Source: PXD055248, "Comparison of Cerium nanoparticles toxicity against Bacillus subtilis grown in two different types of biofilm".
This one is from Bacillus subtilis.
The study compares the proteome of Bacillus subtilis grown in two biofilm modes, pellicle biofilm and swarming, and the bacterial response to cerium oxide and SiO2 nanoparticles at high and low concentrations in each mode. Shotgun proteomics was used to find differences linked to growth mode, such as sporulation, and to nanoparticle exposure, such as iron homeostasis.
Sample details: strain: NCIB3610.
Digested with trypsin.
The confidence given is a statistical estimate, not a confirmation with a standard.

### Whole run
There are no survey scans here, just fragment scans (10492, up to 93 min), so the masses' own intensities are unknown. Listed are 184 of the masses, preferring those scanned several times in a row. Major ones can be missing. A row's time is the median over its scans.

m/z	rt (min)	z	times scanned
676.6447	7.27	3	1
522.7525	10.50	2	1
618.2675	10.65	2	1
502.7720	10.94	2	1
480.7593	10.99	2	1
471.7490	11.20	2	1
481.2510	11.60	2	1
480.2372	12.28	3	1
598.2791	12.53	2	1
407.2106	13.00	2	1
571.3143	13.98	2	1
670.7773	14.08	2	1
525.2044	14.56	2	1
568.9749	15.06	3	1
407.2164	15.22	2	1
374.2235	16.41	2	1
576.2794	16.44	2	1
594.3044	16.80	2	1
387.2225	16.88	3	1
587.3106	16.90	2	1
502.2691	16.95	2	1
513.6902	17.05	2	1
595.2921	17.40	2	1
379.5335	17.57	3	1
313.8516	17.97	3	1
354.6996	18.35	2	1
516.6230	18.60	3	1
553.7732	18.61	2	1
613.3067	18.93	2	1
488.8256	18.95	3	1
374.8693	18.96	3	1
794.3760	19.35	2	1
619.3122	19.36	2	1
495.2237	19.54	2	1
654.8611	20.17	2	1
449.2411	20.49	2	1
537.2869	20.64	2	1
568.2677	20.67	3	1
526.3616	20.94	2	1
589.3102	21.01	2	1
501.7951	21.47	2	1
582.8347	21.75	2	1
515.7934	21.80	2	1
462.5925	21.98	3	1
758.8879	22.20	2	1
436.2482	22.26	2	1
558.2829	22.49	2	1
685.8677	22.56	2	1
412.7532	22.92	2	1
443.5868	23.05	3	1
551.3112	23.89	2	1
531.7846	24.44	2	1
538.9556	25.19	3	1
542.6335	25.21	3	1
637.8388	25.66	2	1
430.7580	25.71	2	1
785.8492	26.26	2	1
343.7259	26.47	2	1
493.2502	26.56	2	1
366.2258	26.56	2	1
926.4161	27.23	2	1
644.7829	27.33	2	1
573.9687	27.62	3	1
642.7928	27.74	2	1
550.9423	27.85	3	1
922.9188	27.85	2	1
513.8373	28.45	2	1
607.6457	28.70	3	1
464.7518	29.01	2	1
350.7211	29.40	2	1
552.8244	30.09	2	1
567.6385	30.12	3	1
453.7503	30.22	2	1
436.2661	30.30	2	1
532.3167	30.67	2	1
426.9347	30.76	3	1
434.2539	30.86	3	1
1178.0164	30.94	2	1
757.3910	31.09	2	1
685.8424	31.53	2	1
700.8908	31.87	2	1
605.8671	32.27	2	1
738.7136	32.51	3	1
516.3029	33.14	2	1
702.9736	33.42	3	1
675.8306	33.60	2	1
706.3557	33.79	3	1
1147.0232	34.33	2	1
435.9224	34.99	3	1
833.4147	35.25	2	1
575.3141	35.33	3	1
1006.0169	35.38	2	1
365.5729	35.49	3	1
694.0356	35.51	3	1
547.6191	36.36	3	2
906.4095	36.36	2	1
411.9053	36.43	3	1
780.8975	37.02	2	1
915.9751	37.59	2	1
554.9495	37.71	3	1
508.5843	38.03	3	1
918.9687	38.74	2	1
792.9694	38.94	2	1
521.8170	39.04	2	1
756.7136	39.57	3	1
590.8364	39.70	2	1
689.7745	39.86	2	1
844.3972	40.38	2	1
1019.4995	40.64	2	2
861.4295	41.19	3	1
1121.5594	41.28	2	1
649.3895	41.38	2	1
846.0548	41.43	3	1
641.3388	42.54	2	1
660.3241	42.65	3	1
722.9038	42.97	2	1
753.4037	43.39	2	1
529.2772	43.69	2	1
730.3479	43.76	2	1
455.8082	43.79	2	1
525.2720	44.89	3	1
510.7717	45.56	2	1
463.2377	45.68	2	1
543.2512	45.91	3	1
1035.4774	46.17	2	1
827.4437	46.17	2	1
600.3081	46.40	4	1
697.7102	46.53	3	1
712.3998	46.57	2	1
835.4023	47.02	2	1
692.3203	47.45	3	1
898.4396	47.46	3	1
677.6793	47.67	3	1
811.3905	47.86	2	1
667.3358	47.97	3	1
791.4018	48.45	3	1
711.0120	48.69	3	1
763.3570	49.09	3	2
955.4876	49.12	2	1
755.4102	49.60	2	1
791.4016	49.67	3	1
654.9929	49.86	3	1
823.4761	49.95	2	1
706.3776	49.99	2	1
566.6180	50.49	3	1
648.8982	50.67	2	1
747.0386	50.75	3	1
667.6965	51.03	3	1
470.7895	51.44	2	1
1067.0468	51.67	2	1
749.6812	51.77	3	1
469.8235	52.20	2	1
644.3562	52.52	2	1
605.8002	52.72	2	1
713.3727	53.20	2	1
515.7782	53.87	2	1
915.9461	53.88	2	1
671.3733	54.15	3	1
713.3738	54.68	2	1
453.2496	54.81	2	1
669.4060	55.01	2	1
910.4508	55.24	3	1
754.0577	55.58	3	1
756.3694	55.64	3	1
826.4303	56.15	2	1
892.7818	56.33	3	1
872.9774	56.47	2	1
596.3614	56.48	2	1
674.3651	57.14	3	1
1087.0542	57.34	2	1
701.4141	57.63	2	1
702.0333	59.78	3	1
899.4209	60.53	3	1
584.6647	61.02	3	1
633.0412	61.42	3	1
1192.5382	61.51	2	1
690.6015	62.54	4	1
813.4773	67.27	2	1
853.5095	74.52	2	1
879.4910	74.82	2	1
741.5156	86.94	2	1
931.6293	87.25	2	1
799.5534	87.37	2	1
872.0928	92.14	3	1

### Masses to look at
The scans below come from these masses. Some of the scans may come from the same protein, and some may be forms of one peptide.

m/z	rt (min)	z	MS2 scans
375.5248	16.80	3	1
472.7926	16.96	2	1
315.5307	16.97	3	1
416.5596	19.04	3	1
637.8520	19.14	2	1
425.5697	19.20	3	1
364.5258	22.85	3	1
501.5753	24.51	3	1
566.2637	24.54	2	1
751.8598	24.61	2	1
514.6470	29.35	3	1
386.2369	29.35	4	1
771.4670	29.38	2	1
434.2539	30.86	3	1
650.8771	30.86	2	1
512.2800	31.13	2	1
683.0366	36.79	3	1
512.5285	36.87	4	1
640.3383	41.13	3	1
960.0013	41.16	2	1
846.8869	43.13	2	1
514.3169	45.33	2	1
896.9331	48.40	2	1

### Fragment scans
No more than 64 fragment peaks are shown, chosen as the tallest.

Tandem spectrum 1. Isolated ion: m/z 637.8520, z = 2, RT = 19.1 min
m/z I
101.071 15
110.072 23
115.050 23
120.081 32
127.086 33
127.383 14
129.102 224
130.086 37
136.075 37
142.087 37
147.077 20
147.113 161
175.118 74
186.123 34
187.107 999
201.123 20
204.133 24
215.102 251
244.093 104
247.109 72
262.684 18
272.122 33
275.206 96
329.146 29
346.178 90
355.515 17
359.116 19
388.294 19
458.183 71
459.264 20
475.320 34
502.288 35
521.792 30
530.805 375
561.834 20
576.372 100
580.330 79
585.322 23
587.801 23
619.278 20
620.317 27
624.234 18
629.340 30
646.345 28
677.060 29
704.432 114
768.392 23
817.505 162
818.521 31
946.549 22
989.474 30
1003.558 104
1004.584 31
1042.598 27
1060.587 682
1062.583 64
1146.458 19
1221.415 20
Annotated peaks: imm(Q) (101.071); int GG (115.050); y1-H2O (129.102); y1-NH3 (130.086); y1 (147.113); a2 (187.107); int SI (201.123); b2 (215.102); int GGE (244.093); b3 (272.122); y2 (275.206); b4 (329.146); y3 (388.294); b5 (458.183); y4 (475.320); y9(2+) (502.288); y10-H2O(2+) (521.792); y10(2+) (530.805); y5 (576.372); y11(2+) (580.330); precursor-NH3(2+) (629.340); y6 (704.432); y7 (817.505); y8 (946.549); y9 (1003.558); y10-H2O (1042.598); y10 (1060.587)
ID: DVGGELQTSIKK
Estimated confidence: firm, 99%
Protein: Uncharacterized membrane protein YhaH (yhaH, O07516)

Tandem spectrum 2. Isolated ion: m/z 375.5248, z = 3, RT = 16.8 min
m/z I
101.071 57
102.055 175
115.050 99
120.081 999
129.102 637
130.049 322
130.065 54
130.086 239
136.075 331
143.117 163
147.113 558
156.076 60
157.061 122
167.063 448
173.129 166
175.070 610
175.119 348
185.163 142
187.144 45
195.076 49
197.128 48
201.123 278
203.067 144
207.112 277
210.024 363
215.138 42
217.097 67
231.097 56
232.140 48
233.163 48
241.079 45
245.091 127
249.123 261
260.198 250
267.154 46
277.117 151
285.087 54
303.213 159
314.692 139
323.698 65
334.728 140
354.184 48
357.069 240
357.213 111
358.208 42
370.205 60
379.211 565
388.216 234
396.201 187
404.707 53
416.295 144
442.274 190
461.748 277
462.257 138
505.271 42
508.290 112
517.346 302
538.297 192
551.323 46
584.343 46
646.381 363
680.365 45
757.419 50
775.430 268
Annotated peaks: imm(E) (102.055); imm(F) (120.081); a2 (175.070); y1 (175.119); b2 (203.067); y2 (303.213); y5-H2O(2+) (314.692); y5(2+) (323.698); y6-H2O(2+) (379.211); y6(2+) (388.216); y3 (416.295); y7(2+) (461.748); y8(2+) (505.271); y4 (517.346); y5 (646.381); y6-H2O (757.419); y6 (775.430)
ID: DSFEETIKR
Estimated confidence: firm, 99%
Protein: Uncharacterized membrane protein YhaH (yhaH, O07516)

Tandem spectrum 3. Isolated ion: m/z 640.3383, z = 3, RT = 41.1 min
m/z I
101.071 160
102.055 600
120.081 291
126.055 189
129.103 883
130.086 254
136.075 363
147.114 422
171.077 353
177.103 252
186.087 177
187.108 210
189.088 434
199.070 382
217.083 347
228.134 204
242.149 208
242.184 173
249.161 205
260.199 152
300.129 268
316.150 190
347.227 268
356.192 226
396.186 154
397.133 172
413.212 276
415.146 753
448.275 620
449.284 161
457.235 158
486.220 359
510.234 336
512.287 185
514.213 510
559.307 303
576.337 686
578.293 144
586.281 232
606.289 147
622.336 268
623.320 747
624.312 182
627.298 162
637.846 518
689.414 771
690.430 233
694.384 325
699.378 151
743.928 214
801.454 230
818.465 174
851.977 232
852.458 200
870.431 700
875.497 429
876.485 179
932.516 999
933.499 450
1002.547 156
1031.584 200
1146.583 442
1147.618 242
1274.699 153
Annotated peaks: imm(Q) (101.071); a1 (102.055); y1-H2O (129.103); y1-NH3 (130.086); y1 (147.114); a2 (189.088); b2-H2O (199.070); b2 (217.083); int LQ (242.149); y2 (260.199); int TDV (316.150); y3 (347.227); b4-H2O (415.146); y4 (448.275); b5-H2O (514.213); y5-NH3 (559.307); y5 (576.337); b6-H2O (627.298); y12(2+) (637.846); y6 (689.414); y13(2+) (694.384); y14(2+) (743.928); y15(2+) (801.454); y7 (818.465); y16(2+) (851.977); b8-H2O (870.431); y8 (875.497); y9 (932.516); y10 (1031.584); y11 (1146.583); y12 (1274.699)
ID: ESTDVIKDVGGELQTSIK
Estimated confidence: firm, 99%
Protein: Uncharacterized membrane protein YhaH (yhaH, O07516)

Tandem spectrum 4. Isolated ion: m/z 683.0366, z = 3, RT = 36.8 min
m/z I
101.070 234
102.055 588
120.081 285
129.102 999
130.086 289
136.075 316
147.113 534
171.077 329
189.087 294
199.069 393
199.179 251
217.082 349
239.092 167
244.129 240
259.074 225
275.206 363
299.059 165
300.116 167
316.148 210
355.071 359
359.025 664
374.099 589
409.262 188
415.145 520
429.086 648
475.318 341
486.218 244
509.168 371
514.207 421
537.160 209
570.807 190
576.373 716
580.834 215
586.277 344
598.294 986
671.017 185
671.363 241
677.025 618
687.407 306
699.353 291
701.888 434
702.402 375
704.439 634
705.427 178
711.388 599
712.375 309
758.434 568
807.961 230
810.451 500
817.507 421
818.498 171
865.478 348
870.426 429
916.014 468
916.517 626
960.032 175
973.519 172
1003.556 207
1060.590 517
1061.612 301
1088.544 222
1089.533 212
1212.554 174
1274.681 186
Against scan 3, this peptide measures about 128.09 Da heavier. Recurring here: that scan's b2 and y1. Moved by the same mass: that scan's y3 to 475.318 (y4 here), y4 to 576.373 (y5 here), y5 to 704.439 (y6 here), y6 to 817.507 (y7 here), y9 to 1060.590 (y10 here).
Annotated peaks: imm(Q) (101.070); a1 (102.055); y1-H2O (129.102); y1-NH3 (130.086); y1 (147.113); a2 (189.087); b2-H2O (199.069); b2 (217.082); int KD (244.129); y2 (275.206); b3-H2O (300.116); int TDV (316.148); y7(2+) (409.262); b4-H2O (415.145); y4 (475.318); b5-H2O (514.207); y5 (576.373); precursor-H2O(3+) (677.025); y6-NH3 (687.407); y13(2+) (701.888); y6 (704.439); y14(2+) (758.434); y15(2+) (807.961); y7 (817.507); y16(2+) (865.478); b8-H2O (870.426); y17(2+) (916.014); y17(2+) isotope (916.517); y9 (1003.556); y10 (1060.590); b12-H2O (1212.554); y12 (1274.681)
ID: ESTDVIKDVGGELQTSIKK
Estimated confidence: firm, 99%
Protein: Uncharacterized membrane protein YhaH (yhaH, O07516)

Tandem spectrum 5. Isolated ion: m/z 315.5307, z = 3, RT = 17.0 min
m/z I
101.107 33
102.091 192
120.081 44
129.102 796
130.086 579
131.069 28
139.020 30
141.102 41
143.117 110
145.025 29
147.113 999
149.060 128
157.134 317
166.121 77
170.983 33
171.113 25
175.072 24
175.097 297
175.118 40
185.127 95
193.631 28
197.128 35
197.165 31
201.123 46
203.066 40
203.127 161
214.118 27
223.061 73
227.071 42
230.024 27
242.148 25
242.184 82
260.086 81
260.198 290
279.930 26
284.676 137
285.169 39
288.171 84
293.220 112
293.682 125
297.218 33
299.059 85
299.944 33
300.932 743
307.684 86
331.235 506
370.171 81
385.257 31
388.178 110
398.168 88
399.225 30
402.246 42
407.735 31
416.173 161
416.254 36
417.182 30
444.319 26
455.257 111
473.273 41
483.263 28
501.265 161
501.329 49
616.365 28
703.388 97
Annotated peaks: imm(K) (101.107); y1-H2O (129.102); y1-NH3 (130.086); y1 (147.113); y3(2+) (166.121); int GLA (242.148); b2 (242.184); int SDG (260.086); y2 (260.198); b6(2+) (307.684); y3 (331.235); y8-NH3(2+) (407.735); y8(2+) (416.254); y4 (444.319); a5 (473.273); b5-H2O (483.263); b5 (501.265); y6 (616.365); y7 (703.388)
ID: LKSDGLALK
Estimated confidence: firm, 99%
Protein: Uncharacterized membrane protein YhaH (yhaH, O07516)

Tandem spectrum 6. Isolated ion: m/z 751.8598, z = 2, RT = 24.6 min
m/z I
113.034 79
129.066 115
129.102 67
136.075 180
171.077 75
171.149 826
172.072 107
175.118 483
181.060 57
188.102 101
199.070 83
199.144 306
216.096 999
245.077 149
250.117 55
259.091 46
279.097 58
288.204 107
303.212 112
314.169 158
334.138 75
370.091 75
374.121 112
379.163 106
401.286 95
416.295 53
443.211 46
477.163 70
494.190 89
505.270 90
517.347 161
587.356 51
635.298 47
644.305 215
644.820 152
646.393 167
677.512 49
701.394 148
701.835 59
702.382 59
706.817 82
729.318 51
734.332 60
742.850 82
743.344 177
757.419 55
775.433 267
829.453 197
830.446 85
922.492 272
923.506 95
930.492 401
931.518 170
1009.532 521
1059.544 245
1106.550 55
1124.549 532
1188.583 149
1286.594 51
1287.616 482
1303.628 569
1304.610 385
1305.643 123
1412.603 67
Against scan 2, the neutral mass is about 378.15 Da heavier. Shared peaks include scan 2's y1, y2, y3, y4, y5, y6 and y8(2+).
Annotated peaks: imm(Y) (136.075); y1 (175.118); a2 (188.102); b2-NH3 (199.070); b2 (216.096); int EE (259.091); int YD (279.097); y2 (303.212); b3 (379.163); y3 (416.295); b4-NH3 (477.163); b4 (494.190); y8(2+) (505.270); y4 (517.347); y10-H2O(2+) (635.298); y10(2+) (644.305); y5 (646.393); precursor-H2O(2+) (742.850); precursor-NH3(2+) (743.344); y6-H2O (757.419); y6 (775.433); y7 (922.492); y8 (1009.532); y9-H2O (1106.550); y9 (1124.549); y10 (1287.616)
ID: TNYDSFEETIKR
Estimated confidence: firm, 99%
Protein: Uncharacterized membrane protein YhaH (yhaH, O07516)

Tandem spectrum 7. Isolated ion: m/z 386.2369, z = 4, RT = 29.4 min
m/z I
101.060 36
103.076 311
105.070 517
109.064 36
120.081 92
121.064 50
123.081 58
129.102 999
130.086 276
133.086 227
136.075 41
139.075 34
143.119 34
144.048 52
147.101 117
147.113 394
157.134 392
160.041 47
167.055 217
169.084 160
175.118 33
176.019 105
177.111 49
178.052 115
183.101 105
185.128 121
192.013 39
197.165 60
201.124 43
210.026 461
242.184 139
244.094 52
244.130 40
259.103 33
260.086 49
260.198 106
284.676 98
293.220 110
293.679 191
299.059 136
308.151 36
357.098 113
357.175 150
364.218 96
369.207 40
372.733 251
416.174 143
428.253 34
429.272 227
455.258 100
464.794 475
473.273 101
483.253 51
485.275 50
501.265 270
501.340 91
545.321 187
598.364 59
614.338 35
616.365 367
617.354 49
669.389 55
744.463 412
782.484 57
Relative to scan 5, this peptide measures about 597.35 Da heavier. The peaks in common include scan 5's b2, b5, y1 and y2. Moved by the same mass, divided by the ion's charge: that scan's y3(2+) to 464.794 (y8(2+) here).
Annotated peaks: y1-H2O (129.102); y1-NH3 (130.086); y1 (147.113); b2 (242.184); int SDG (260.086); y2 (260.198); int DQL (357.175); y6-NH3(2+) (364.218); y6(2+) (372.733); b12(3+) (428.253); y7(2+) (429.272); y8(2+) (464.794); a5 (473.273); b5-H2O (483.253); int LKDQ (485.275); b5 (501.265); y4 (501.340); y5-H2O (598.364); y5 (616.365); y6 (744.463)
ID: LKSDGLALKDQLIK
Estimated confidence: firm, 99%
Protein: Uncharacterized membrane protein YhaH (yhaH, O07516)

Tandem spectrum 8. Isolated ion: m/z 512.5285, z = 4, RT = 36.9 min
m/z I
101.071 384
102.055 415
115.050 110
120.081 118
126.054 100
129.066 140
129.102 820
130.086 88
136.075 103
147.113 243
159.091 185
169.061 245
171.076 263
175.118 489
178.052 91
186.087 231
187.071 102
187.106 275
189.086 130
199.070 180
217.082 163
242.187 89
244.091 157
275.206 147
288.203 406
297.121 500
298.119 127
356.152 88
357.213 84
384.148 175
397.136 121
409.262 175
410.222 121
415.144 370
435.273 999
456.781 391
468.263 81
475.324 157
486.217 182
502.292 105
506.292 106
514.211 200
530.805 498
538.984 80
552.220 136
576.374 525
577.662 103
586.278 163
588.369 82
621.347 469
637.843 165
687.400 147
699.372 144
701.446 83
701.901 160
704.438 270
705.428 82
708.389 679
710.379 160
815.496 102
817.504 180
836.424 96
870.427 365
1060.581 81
Same neutral mass as scan 4, at another charge and at about the same time. Shared peaks include scan 4's y2, y4, y5, y6, y7, y7(2+), y10 and y13(2+).
Annotated peaks: imm(Q) (101.071); a1 (102.055); y1-H2O (129.102); y1-NH3 (130.086); y1 (147.113); a2 (189.086); b2-H2O (199.070); b2 (217.082); int GGE (244.091); y2 (275.206); int IKD (357.213); y7(2+) (409.262); b4-H2O (415.144); y13(3+) (468.263); y4 (475.324); y9(2+) (502.292); b5-H2O (514.211); y10(2+) (530.805); y15(3+) (538.984); y5 (576.374); y12(2+) (637.843); y6-NH3 (687.400); y13(2+) (701.901); y6 (704.438); y7 (817.504); b8-H2O (870.427); y10 (1060.581)
ID: ESTDVIKDVGGELQTSIKK
Estimated confidence: firm, 99%
Protein: Uncharacterized membrane protein YhaH (yhaH, O07516)

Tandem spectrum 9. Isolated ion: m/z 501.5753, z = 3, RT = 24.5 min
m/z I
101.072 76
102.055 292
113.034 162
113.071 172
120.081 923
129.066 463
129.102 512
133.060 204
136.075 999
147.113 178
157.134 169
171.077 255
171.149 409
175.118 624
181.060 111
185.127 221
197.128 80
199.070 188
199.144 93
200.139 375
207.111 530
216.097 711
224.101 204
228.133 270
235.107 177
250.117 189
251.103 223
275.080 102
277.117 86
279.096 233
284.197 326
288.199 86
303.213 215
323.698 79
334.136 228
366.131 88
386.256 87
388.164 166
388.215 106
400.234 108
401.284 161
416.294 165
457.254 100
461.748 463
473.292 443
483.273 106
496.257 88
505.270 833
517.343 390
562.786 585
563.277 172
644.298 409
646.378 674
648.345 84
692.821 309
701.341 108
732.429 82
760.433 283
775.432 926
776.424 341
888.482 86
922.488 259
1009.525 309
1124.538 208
The same neutral mass as scan 6, in a different charge state and at about the same time. The peaks in common include that scan's y4, y5, y6, y7, y8, y8(2+), y9 and y10(2+).
Annotated peaks: imm(E) (102.055); imm(F) (120.081); imm(Y) (136.075); y1 (175.118); b2-NH3 (199.070); y3-NH3(2+) (200.139); int SF-CO (207.111); b2 (216.097); int SF (235.107); int YD-CO (251.103); int FE (277.117); int YD (279.096); y2 (303.213); y5(2+) (323.698); y6(2+) (388.215); y3 (416.294); y7(2+) (461.748); y8-H2O(2+) (496.257); y8(2+) (505.270); y4 (517.343); y9(2+) (562.786); y10(2+) (644.298); y5 (646.378); y11-NH3(2+) (692.821); y11(2+) (701.341); y6 (775.432); y7 (922.488); y8 (1009.525); y9 (1124.538)
ID: TNYDSFEETIKR
Estimated confidence: firm, 99%
Protein: Uncharacterized membrane protein YhaH (yhaH, O07516)

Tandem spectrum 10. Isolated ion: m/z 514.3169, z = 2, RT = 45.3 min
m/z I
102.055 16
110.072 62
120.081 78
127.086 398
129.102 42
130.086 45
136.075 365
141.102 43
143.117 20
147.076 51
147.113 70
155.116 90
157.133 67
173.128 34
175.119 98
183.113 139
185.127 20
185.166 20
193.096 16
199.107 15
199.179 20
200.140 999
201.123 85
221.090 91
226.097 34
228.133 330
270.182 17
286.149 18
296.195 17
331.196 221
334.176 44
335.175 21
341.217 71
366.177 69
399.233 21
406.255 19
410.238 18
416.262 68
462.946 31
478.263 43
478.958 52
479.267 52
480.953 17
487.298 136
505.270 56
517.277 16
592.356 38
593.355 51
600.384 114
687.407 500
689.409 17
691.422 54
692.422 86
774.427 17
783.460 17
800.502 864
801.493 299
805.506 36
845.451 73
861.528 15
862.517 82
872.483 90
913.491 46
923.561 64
Annotated peaks: int LA-CO (157.133); int LS-CO (173.128); y1 (175.119); int LS-H2O (183.113); int LA (185.127); a2 (200.140); int LS (201.123); b2 (228.133); y2-NH3 (286.149); b3 (341.217); y3-NH3 (399.233); b4-H2O (410.238); y3 (416.262); y4 (487.298); y5 (600.384); y6 (687.407); y7-NH3 (783.460); y7 (800.502)
ID: NILSLALQR
Estimated confidence: firm, 99%
Protein: Ribonuclease Y (rny, O31774)

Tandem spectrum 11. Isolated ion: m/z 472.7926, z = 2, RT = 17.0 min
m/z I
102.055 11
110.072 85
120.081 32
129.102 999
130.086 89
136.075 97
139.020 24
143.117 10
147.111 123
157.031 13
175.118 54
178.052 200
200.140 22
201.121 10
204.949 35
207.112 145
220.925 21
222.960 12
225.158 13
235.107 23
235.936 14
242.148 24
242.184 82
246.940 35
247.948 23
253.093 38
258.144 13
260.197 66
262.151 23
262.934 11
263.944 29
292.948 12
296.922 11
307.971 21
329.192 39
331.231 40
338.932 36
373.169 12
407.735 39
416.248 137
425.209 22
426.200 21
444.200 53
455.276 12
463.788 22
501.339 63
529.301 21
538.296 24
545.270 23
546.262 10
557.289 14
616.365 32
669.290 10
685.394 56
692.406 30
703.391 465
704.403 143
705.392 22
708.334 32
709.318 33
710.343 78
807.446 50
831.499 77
Same neutral mass as scan 5, in a different charge state and at about the same time. Shared peaks include scan 5's b2, y1, y2, y3, y6, y7 and y8(2+).
Annotated peaks: y1-H2O (129.102); y1-NH3 (130.086); y1 (147.111); b2-NH3 (225.158); int GLA (242.148); b2 (242.184); y2 (260.197); y3 (331.231); int SDGL (373.169); y8-NH3(2+) (407.735); y8(2+) (416.248); precursor-H2O(2+) (463.788); y5 (501.339); y6 (616.365); b7 (685.394); y7 (703.391); y8 (831.499)
ID: LKSDGLALK
Estimated confidence: firm, 99%
Protein: Uncharacterized membrane protein YhaH (yhaH, O07516)

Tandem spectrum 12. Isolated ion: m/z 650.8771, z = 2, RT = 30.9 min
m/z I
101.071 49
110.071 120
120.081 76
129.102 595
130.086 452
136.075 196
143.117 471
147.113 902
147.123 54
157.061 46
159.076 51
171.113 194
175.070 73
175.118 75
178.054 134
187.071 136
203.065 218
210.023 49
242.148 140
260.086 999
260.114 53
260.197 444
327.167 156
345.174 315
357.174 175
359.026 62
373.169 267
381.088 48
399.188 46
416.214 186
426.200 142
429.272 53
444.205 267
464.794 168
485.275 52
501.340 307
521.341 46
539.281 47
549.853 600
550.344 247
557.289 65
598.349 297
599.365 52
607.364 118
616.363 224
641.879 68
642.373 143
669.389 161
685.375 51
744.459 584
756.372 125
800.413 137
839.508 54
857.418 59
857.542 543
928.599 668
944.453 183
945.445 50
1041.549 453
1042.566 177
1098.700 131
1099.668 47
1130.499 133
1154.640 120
Against scan 7, the neutral mass is about 241.18 Da lighter. The peaks in common include scan 7's y1, y2, y4, y5, y6, y7(2+) and y8(2+). Moved by the same mass: that scan's b5 to 260.086 (b3 here).
Annotated peaks: imm(Q) (101.071); y1-H2O (129.102); y1-NH3 (130.086); int GL-CO (143.117); y1 (147.113); int GL (171.113); a2 (175.070); b2 (203.065); int QL (242.148); b3 (260.086); y2 (260.197); a4 (345.174); int DQL (357.174); b4 (373.169); a5 (416.214); b5-H2O (426.200); y7(2+) (429.272); b5 (444.205); y8(2+) (464.794); y4 (501.340); y9(2+) (521.341); b6-H2O (539.281); y10(2+) (549.853); b6 (557.289); y5-H2O (598.349); y11(2+) (607.364); y5 (616.363); precursor-H2O(2+) (641.879); precursor-NH3(2+) (642.373); b7 (685.375); y6 (744.459); b8 (800.413); y7 (857.542); y8 (928.599); b10 (1041.549); y10 (1098.700); b11 (1154.640)
ID: SDGLALKDQLIK
Estimated confidence: firm, 99%
Protein: Uncharacterized membrane protein YhaH (yhaH, O07516)

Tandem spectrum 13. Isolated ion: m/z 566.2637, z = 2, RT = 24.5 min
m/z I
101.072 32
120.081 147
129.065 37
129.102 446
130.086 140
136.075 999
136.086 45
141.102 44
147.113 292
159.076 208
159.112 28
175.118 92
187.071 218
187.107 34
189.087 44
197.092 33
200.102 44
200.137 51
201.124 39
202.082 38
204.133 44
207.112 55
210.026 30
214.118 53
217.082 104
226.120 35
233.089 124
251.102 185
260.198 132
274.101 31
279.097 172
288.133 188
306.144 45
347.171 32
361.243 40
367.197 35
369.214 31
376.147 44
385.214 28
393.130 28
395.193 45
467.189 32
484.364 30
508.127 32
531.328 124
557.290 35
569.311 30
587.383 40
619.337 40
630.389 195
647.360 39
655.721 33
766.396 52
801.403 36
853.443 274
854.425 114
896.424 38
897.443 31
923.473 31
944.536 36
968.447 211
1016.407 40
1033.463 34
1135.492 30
Annotated peaks: imm(F) (120.081); y1-H2O (129.102); y1-NH3 (130.086); imm(Y) (136.075); y1 (147.113); a2 (251.102); y2 (260.198); b2 (279.097); y3 (361.243); y5 (619.337); y6 (766.396); y7 (853.443); y8 (968.447)
ID: YDSFEETIK
Estimated confidence: firm, 99%
Protein: Uncharacterized membrane protein YhaH (yhaH, O07516)

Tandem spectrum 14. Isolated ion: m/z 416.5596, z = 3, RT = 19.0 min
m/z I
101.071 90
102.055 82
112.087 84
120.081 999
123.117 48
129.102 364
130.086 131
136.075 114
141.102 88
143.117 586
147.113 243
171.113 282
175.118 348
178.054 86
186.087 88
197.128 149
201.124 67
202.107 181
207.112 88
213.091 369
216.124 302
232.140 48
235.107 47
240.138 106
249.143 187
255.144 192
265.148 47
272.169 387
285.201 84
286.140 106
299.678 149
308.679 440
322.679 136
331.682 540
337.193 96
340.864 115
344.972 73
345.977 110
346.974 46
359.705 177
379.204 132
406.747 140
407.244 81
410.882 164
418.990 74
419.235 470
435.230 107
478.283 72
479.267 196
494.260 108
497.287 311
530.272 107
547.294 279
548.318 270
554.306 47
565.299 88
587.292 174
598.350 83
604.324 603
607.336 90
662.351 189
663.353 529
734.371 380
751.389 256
Annotated peaks: imm(Q) (101.071); imm(R-NH3) (112.087); imm(F) (120.081); y1 (175.118); int GQ (186.087); b4-H2O(2+) (240.138); b4(2+) (249.143); y2-NH3 (255.144); y2 (272.169); b2 (285.201); b5(2+) (322.679); precursor-NH3(3+) (410.882); y3 (419.235); b4-H2O (479.267); b4 (497.287); y4-NH3 (530.272); y4 (547.294); y5-NH3 (587.292); y5 (604.324); y6-NH3 (734.371); y6 (751.389)
ID: RKPDFGQFPR
Estimated confidence: firm, 99%
Protein: 1,4-dihydroxy-2-naphthoyl-CoA synthase (menB, P23966)

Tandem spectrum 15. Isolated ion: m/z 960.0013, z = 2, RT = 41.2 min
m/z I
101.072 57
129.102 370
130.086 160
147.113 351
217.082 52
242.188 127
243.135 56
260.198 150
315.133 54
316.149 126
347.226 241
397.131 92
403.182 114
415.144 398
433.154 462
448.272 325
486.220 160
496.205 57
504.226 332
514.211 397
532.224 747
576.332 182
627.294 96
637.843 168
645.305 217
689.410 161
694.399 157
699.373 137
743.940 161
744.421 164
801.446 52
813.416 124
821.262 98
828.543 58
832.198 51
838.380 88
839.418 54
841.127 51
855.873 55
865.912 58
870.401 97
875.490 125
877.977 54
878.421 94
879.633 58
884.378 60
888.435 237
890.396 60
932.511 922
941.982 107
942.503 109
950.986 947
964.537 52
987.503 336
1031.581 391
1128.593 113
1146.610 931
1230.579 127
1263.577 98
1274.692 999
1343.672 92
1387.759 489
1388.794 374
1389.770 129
The same neutral mass as scan 3, at another charge and at about the same time. Shared peaks include scan 3's y8, y9, y10, y12, y12(2+), y13(2+), y14(2+) and y15(2+).
Annotated peaks: imm(Q) (101.072); y1-H2O (129.102); y1-NH3 (130.086); y1 (147.113); b2 (217.082); y2-H2O (242.188); int EL (243.135); y2 (260.198); int TDV (316.149); y3 (347.226); int STDV (403.182); b4-H2O (415.144); b4 (433.154); y4 (448.272); b5-H2O (514.211); b5 (532.224); y5 (576.332); b6-H2O (627.294); y12(2+) (637.843); b6 (645.305); y6 (689.410); y13(2+) (694.399); y14(2+) (743.940); y15(2+) (801.446); y8 (875.490); b17-NH3(2+) (878.421); b8 (888.435); y9 (932.511); precursor-H2O(2+) (950.986); b9 (987.503); y10 (1031.581); y11-H2O (1128.593); y11 (1146.610); b12 (1230.579); y12 (1274.692); b13 (1343.672); y13 (1387.759)
ID: ESTDVIKDVGGELQTSIK
Estimated confidence: firm, 99%
Protein: Uncharacterized membrane protein YhaH (yhaH, O07516)

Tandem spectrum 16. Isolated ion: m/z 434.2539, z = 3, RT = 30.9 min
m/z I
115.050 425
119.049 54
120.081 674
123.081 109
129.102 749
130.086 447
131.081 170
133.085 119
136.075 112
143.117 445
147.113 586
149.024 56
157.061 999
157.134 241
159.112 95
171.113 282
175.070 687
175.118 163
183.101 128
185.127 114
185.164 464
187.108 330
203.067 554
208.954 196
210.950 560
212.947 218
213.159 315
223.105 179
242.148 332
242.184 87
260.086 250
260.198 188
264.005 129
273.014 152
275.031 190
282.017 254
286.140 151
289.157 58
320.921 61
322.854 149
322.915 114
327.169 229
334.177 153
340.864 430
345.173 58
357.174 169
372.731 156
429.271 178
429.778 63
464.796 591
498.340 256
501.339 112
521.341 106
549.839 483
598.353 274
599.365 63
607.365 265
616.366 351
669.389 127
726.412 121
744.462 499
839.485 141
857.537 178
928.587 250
Same neutral mass as scan 12, at another charge and at about the same time. Recurring here: that scan's y5, y6, y7, y7(2+), y8, y8(2+), y9(2+) and y11(2+).
Annotated peaks: y1-H2O (129.102); y1-NH3 (130.086); y1 (147.113); a2 (175.070); b2 (203.067); int GLA (242.148); b3 (260.086); y2 (260.198); int DGL (286.140); int DQL (357.174); y6(2+) (372.731); y7(2+) (429.271); y8(2+) (464.796); y4 (501.339); y9(2+) (521.341); y10(2+) (549.839); y5-H2O (598.353); y11(2+) (607.365); y5 (616.366); y6 (744.462); y7 (857.537); y8 (928.587)
ID: SDGLALKDQLIK
Estimated confidence: firm, 99%
Protein: Uncharacterized membrane protein YhaH (yhaH, O07516)

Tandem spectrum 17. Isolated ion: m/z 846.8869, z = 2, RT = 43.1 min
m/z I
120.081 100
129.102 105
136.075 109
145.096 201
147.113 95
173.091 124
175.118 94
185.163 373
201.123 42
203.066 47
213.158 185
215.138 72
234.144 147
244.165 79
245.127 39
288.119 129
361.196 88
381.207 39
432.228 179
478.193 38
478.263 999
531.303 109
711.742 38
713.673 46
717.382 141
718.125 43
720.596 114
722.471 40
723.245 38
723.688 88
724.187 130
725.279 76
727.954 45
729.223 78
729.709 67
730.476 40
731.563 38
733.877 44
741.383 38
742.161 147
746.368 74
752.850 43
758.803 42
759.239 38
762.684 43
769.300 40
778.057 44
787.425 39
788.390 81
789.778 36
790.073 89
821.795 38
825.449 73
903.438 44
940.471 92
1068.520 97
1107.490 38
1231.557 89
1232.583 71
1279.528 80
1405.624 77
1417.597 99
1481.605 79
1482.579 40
Annotated peaks: imm(F) (120.081); y1-H2O (129.102); imm(Y) (136.075); a2 (145.096); y1 (147.113); b2 (173.091); y2 (234.144); b3 (288.119); y3 (381.207); int QDSF (478.193); y4 (478.263); y7 (825.449); y8 (940.471); y9 (1068.520)
ID: TADSSYQDSFIPFSK
Estimated confidence: good, 90%
Protein: Probable metallo-hydrolase YhfI (yhfI, O07607)

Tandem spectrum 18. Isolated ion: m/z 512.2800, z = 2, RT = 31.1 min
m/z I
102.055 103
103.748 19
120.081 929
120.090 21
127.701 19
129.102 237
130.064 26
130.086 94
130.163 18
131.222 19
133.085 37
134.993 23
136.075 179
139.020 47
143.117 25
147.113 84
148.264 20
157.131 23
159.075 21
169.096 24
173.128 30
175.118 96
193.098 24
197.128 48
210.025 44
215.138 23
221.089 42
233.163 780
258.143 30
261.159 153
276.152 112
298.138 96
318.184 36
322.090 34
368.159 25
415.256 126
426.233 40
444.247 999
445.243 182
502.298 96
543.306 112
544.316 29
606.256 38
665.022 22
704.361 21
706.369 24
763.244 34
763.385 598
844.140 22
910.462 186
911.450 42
Annotated peaks: imm(E) (102.055); imm(F) (120.081); y1-H2O (129.102); y1-NH3 (130.086); imm(Y) (136.075); y1 (147.113); int PA (169.096); int GY-CO (193.098); int VP (197.128); int GY (221.089); a2 (233.163); y2-H2O (258.143); b2 (261.159); y2 (276.152); int PAE (298.138); b3 (318.184); int FGY (368.159); y4-H2O (426.233); y4 (444.247); y5 (543.306); y6 (706.369); y7 (763.385); y8 (910.462)
ID: LFGYVPAEK
Estimated confidence: firm, 99%
Protein: Probable metallo-hydrolase YhfI (yhfI, O07607)

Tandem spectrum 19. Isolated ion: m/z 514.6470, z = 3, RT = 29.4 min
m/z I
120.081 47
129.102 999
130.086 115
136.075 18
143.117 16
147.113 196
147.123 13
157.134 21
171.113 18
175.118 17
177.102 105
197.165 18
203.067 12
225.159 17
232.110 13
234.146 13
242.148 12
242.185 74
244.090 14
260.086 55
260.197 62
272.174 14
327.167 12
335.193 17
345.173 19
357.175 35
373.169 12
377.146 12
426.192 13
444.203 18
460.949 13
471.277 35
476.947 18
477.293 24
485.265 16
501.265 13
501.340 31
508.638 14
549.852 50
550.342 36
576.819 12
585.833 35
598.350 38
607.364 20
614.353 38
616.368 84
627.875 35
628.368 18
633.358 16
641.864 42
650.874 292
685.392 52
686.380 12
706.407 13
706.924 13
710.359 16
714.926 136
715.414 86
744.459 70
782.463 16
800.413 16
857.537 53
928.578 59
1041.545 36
Same neutral mass as scan 7, in a different charge state and at about the same time. Shared peaks include that scan's b2, b5, y1, y2, y4, y5 and y6.
Annotated peaks: y1-H2O (129.102); y1-NH3 (130.086); int GL-CO (143.117); y1 (147.113); int GL (171.113); int SD (203.067); b2-NH3 (225.159); int QL (242.148); b2 (242.185); int SDG (260.086); y2 (260.197); int DQL (357.175); int SDGL (373.169); b5 (501.265); y4 (501.340); precursor-H2O(3+) (508.638); y10(2+) (549.852); b11-NH3(2+) (576.819); y5-H2O (598.350); y11(2+) (607.364); b6 (614.353); y5 (616.368); b12-NH3(2+) (633.358); b12(2+) (641.864); y12(2+) (650.874); b7 (685.392); y13-NH3(2+) (706.407); y13(2+) (714.926); y6 (744.459); y7 (857.537); y8 (928.578)
ID: LKSDGLALKDQLIK
Estimated confidence: firm, 99%
Protein: Uncharacterized membrane protein YhaH (yhaH, O07516)

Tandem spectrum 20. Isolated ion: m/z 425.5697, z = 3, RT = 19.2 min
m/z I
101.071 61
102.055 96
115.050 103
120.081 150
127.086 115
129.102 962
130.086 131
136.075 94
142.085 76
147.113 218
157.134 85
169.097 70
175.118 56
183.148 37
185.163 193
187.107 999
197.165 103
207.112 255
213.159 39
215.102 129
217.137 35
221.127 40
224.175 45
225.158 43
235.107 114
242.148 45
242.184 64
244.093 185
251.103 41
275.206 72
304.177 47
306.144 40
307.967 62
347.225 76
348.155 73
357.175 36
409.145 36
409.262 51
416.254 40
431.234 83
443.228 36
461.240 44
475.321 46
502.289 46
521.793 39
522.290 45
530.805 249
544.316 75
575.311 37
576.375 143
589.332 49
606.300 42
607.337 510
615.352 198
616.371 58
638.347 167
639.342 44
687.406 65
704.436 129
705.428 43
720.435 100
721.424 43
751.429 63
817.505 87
The same neutral mass as scan 1, in a different charge state and at about the same time. Shared peaks include scan 1's y1, y2, y4, y5, y6, y7, y9(2+) and y10(2+).
Annotated peaks: imm(Q) (101.071); imm(E) (102.055); y1-H2O (129.102); y1-NH3 (130.086); y1 (147.113); a2 (187.107); b2 (215.102); int GGE (244.093); y2 (275.206); int GGEL (357.175); y7(2+) (409.262); y4 (475.321); y9(2+) (502.289); y10-H2O(2+) (521.793); y10-NH3(2+) (522.290); y10(2+) (530.805); y5 (576.375); y6-NH3 (687.406); y6 (704.436); y7 (817.505)
ID: DVGGELQTSIKK
Estimated confidence: firm, 99%
Protein: Uncharacterized membrane protein YhaH (yhaH, O07516)

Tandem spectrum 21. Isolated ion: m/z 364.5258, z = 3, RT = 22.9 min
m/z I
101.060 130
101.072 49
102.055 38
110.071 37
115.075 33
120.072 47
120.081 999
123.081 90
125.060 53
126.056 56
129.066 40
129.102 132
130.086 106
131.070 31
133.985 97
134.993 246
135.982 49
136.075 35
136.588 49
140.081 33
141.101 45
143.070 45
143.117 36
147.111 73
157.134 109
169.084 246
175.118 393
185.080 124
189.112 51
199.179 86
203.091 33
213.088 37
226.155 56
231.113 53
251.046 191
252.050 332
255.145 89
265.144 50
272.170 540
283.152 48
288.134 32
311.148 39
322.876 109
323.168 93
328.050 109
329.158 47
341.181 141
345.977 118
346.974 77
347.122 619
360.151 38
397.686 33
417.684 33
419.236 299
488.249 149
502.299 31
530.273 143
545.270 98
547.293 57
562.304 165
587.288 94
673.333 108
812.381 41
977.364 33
Against scan 14, the neutral mass is about 156.10 Da lighter. Shared peaks include scan 14's y1, y2, y3 and y4. Shifted by that mass: that scan's b4 to 341.181 (b3 here).
Annotated peaks: imm(Q) (101.072); imm(F) (120.081); y2(2+) (136.588); y1 (175.118); int PD (213.088); b2 (226.155); y2-NH3 (255.145); y2 (272.170); b3-H2O (323.168); b3 (341.181); int PDF (360.151); y3 (419.236); b4 (488.249); y4-NH3 (530.273); b5 (545.270); y4 (547.293); y5-NH3 (587.288); b6 (673.333)
ID: KPDFGQFPR
Estimated confidence: firm, 99%
Protein: 1,4-dihydroxy-2-naphthoyl-CoA synthase (menB, P23966)

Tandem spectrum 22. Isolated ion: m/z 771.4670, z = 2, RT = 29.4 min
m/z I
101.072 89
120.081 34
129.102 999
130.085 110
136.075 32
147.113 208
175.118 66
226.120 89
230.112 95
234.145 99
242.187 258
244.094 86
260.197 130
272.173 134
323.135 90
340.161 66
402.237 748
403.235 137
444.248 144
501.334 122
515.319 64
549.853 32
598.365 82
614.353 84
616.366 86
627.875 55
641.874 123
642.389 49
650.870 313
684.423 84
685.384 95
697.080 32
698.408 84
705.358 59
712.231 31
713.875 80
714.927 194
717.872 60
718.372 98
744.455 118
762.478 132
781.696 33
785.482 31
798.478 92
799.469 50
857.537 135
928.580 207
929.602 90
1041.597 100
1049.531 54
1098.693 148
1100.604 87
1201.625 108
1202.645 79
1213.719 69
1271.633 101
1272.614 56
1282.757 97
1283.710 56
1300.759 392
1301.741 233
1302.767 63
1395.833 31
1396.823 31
Same neutral mass as scan 19, at another charge and at about the same time. Shared peaks include that scan's y4, y5, y6, y7, y8, y10(2+), y12(2+) and y13(2+).
Annotated peaks: imm(Q) (101.072); y1-H2O (129.102); y1-NH3 (130.085); y1 (147.113); b2 (242.187); int DQ (244.094); y2 (260.197); b4 (444.248); y4 (501.334); y10(2+) (549.853); y5-H2O (598.365); b6 (614.353); y5 (616.366); b12(2+) (641.874); y12(2+) (650.870); b7 (685.384); b13(2+) (698.408); y13(2+) (714.927); y6 (744.455); b8 (798.478); y7 (857.537); y8 (928.580); b10 (1041.597); y10 (1098.693); y11 (1213.719); b12 (1282.757); y12-NH3 (1283.710); y12 (1300.759); b13 (1395.833)
ID: LKSDGLALKDQLIK
Estimated confidence: firm, 99%
Protein: Uncharacterized membrane protein YhaH (yhaH, O07516)

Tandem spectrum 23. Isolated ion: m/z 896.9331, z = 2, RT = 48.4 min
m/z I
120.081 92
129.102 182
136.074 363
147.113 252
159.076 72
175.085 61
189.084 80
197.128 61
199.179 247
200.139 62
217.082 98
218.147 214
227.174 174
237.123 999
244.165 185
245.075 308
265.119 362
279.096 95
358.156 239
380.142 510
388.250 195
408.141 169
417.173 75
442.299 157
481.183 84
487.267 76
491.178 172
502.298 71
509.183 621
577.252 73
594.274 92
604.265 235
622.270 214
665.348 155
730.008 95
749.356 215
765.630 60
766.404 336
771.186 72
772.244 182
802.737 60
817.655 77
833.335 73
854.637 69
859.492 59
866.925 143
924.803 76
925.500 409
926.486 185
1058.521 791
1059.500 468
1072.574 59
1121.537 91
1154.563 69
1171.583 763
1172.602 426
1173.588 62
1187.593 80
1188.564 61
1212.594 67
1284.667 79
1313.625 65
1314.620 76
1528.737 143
Annotated peaks: y1-H2O (129.102); imm(Y) (136.074); y1 (147.113); int IL-CO (199.179); y2-H2O (200.139); int DE-CO (217.082); y2 (218.147); int IL (227.174); a2 (237.123); int DE (245.075); b2 (265.119); int YD (279.096); int DEI (358.156); b3 (380.142); y4 (388.250); b4-H2O (491.178); y5 (502.298); b4 (509.183); a5 (594.274); b5-H2O (604.265); b5 (622.270); y6 (665.348); y7 (766.404); y9 (1058.521); y10-NH3 (1154.563); y10 (1171.583); y11 (1284.667); y13 (1528.737)
ID: TYDEILYETYNGIAK
Estimated confidence: firm, 99%
Protein: 1,4-dihydroxy-2-naphthoyl-CoA synthase (menB, P23966)

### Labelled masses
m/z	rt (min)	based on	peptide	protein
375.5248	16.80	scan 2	DSFEETIKR	yhaH
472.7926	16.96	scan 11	LKSDGLALK	yhaH
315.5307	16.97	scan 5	LKSDGLALK	yhaH
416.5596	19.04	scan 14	RKPDFGQFPR	menB
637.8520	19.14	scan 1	DVGGELQTSIKK	yhaH
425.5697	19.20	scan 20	DVGGELQTSIKK	yhaH
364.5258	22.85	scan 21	KPDFGQFPR	menB
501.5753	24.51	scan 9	TNYDSFEETIKR	yhaH
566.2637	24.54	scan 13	YDSFEETIK	yhaH
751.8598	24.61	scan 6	TNYDSFEETIKR	yhaH
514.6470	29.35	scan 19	LKSDGLALKDQLIK	yhaH
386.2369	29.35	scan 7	LKSDGLALKDQLIK	yhaH
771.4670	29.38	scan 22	LKSDGLALKDQLIK	yhaH
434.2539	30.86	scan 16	SDGLALKDQLIK	yhaH
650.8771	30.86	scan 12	SDGLALKDQLIK	yhaH
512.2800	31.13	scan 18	LFGYVPAEK	yhfI
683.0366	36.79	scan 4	ESTDVIKDVGGELQTSIKK	yhaH
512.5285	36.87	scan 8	ESTDVIKDVGGELQTSIKK	yhaH
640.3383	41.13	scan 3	ESTDVIKDVGGELQTSIK	yhaH
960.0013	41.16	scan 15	ESTDVIKDVGGELQTSIK	yhaH
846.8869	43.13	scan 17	TADSSYQDSFIPFSK	yhfI
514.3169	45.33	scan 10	NILSLALQR	rny
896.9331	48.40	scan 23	TYDEILYETYNGIAK	menB

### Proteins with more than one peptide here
- Scans 1, 2, 3, 4, 5, 6, 7, 8, 9, 11, 12, 13, 15, 16, 19, 20 and 22: 9 peptides of Uncharacterized membrane protein YhaH (yhaH, O07516). These scans cover residues 39-64 and 68-86 of its 118 residues.
- Scans 14, 21 and 23: 3 peptides of 1,4-dihydroxy-2-naphthoyl-CoA synthase (menB, P23966). These scans cover residues 9-23 and 260-269 of its 271 residues.
- Scans 17 and 18: 2 peptides of Probable metallo-hydrolase YhfI (yhfI, O07607). These scans cover residues 43-51 and 153-167 of its 244 residues.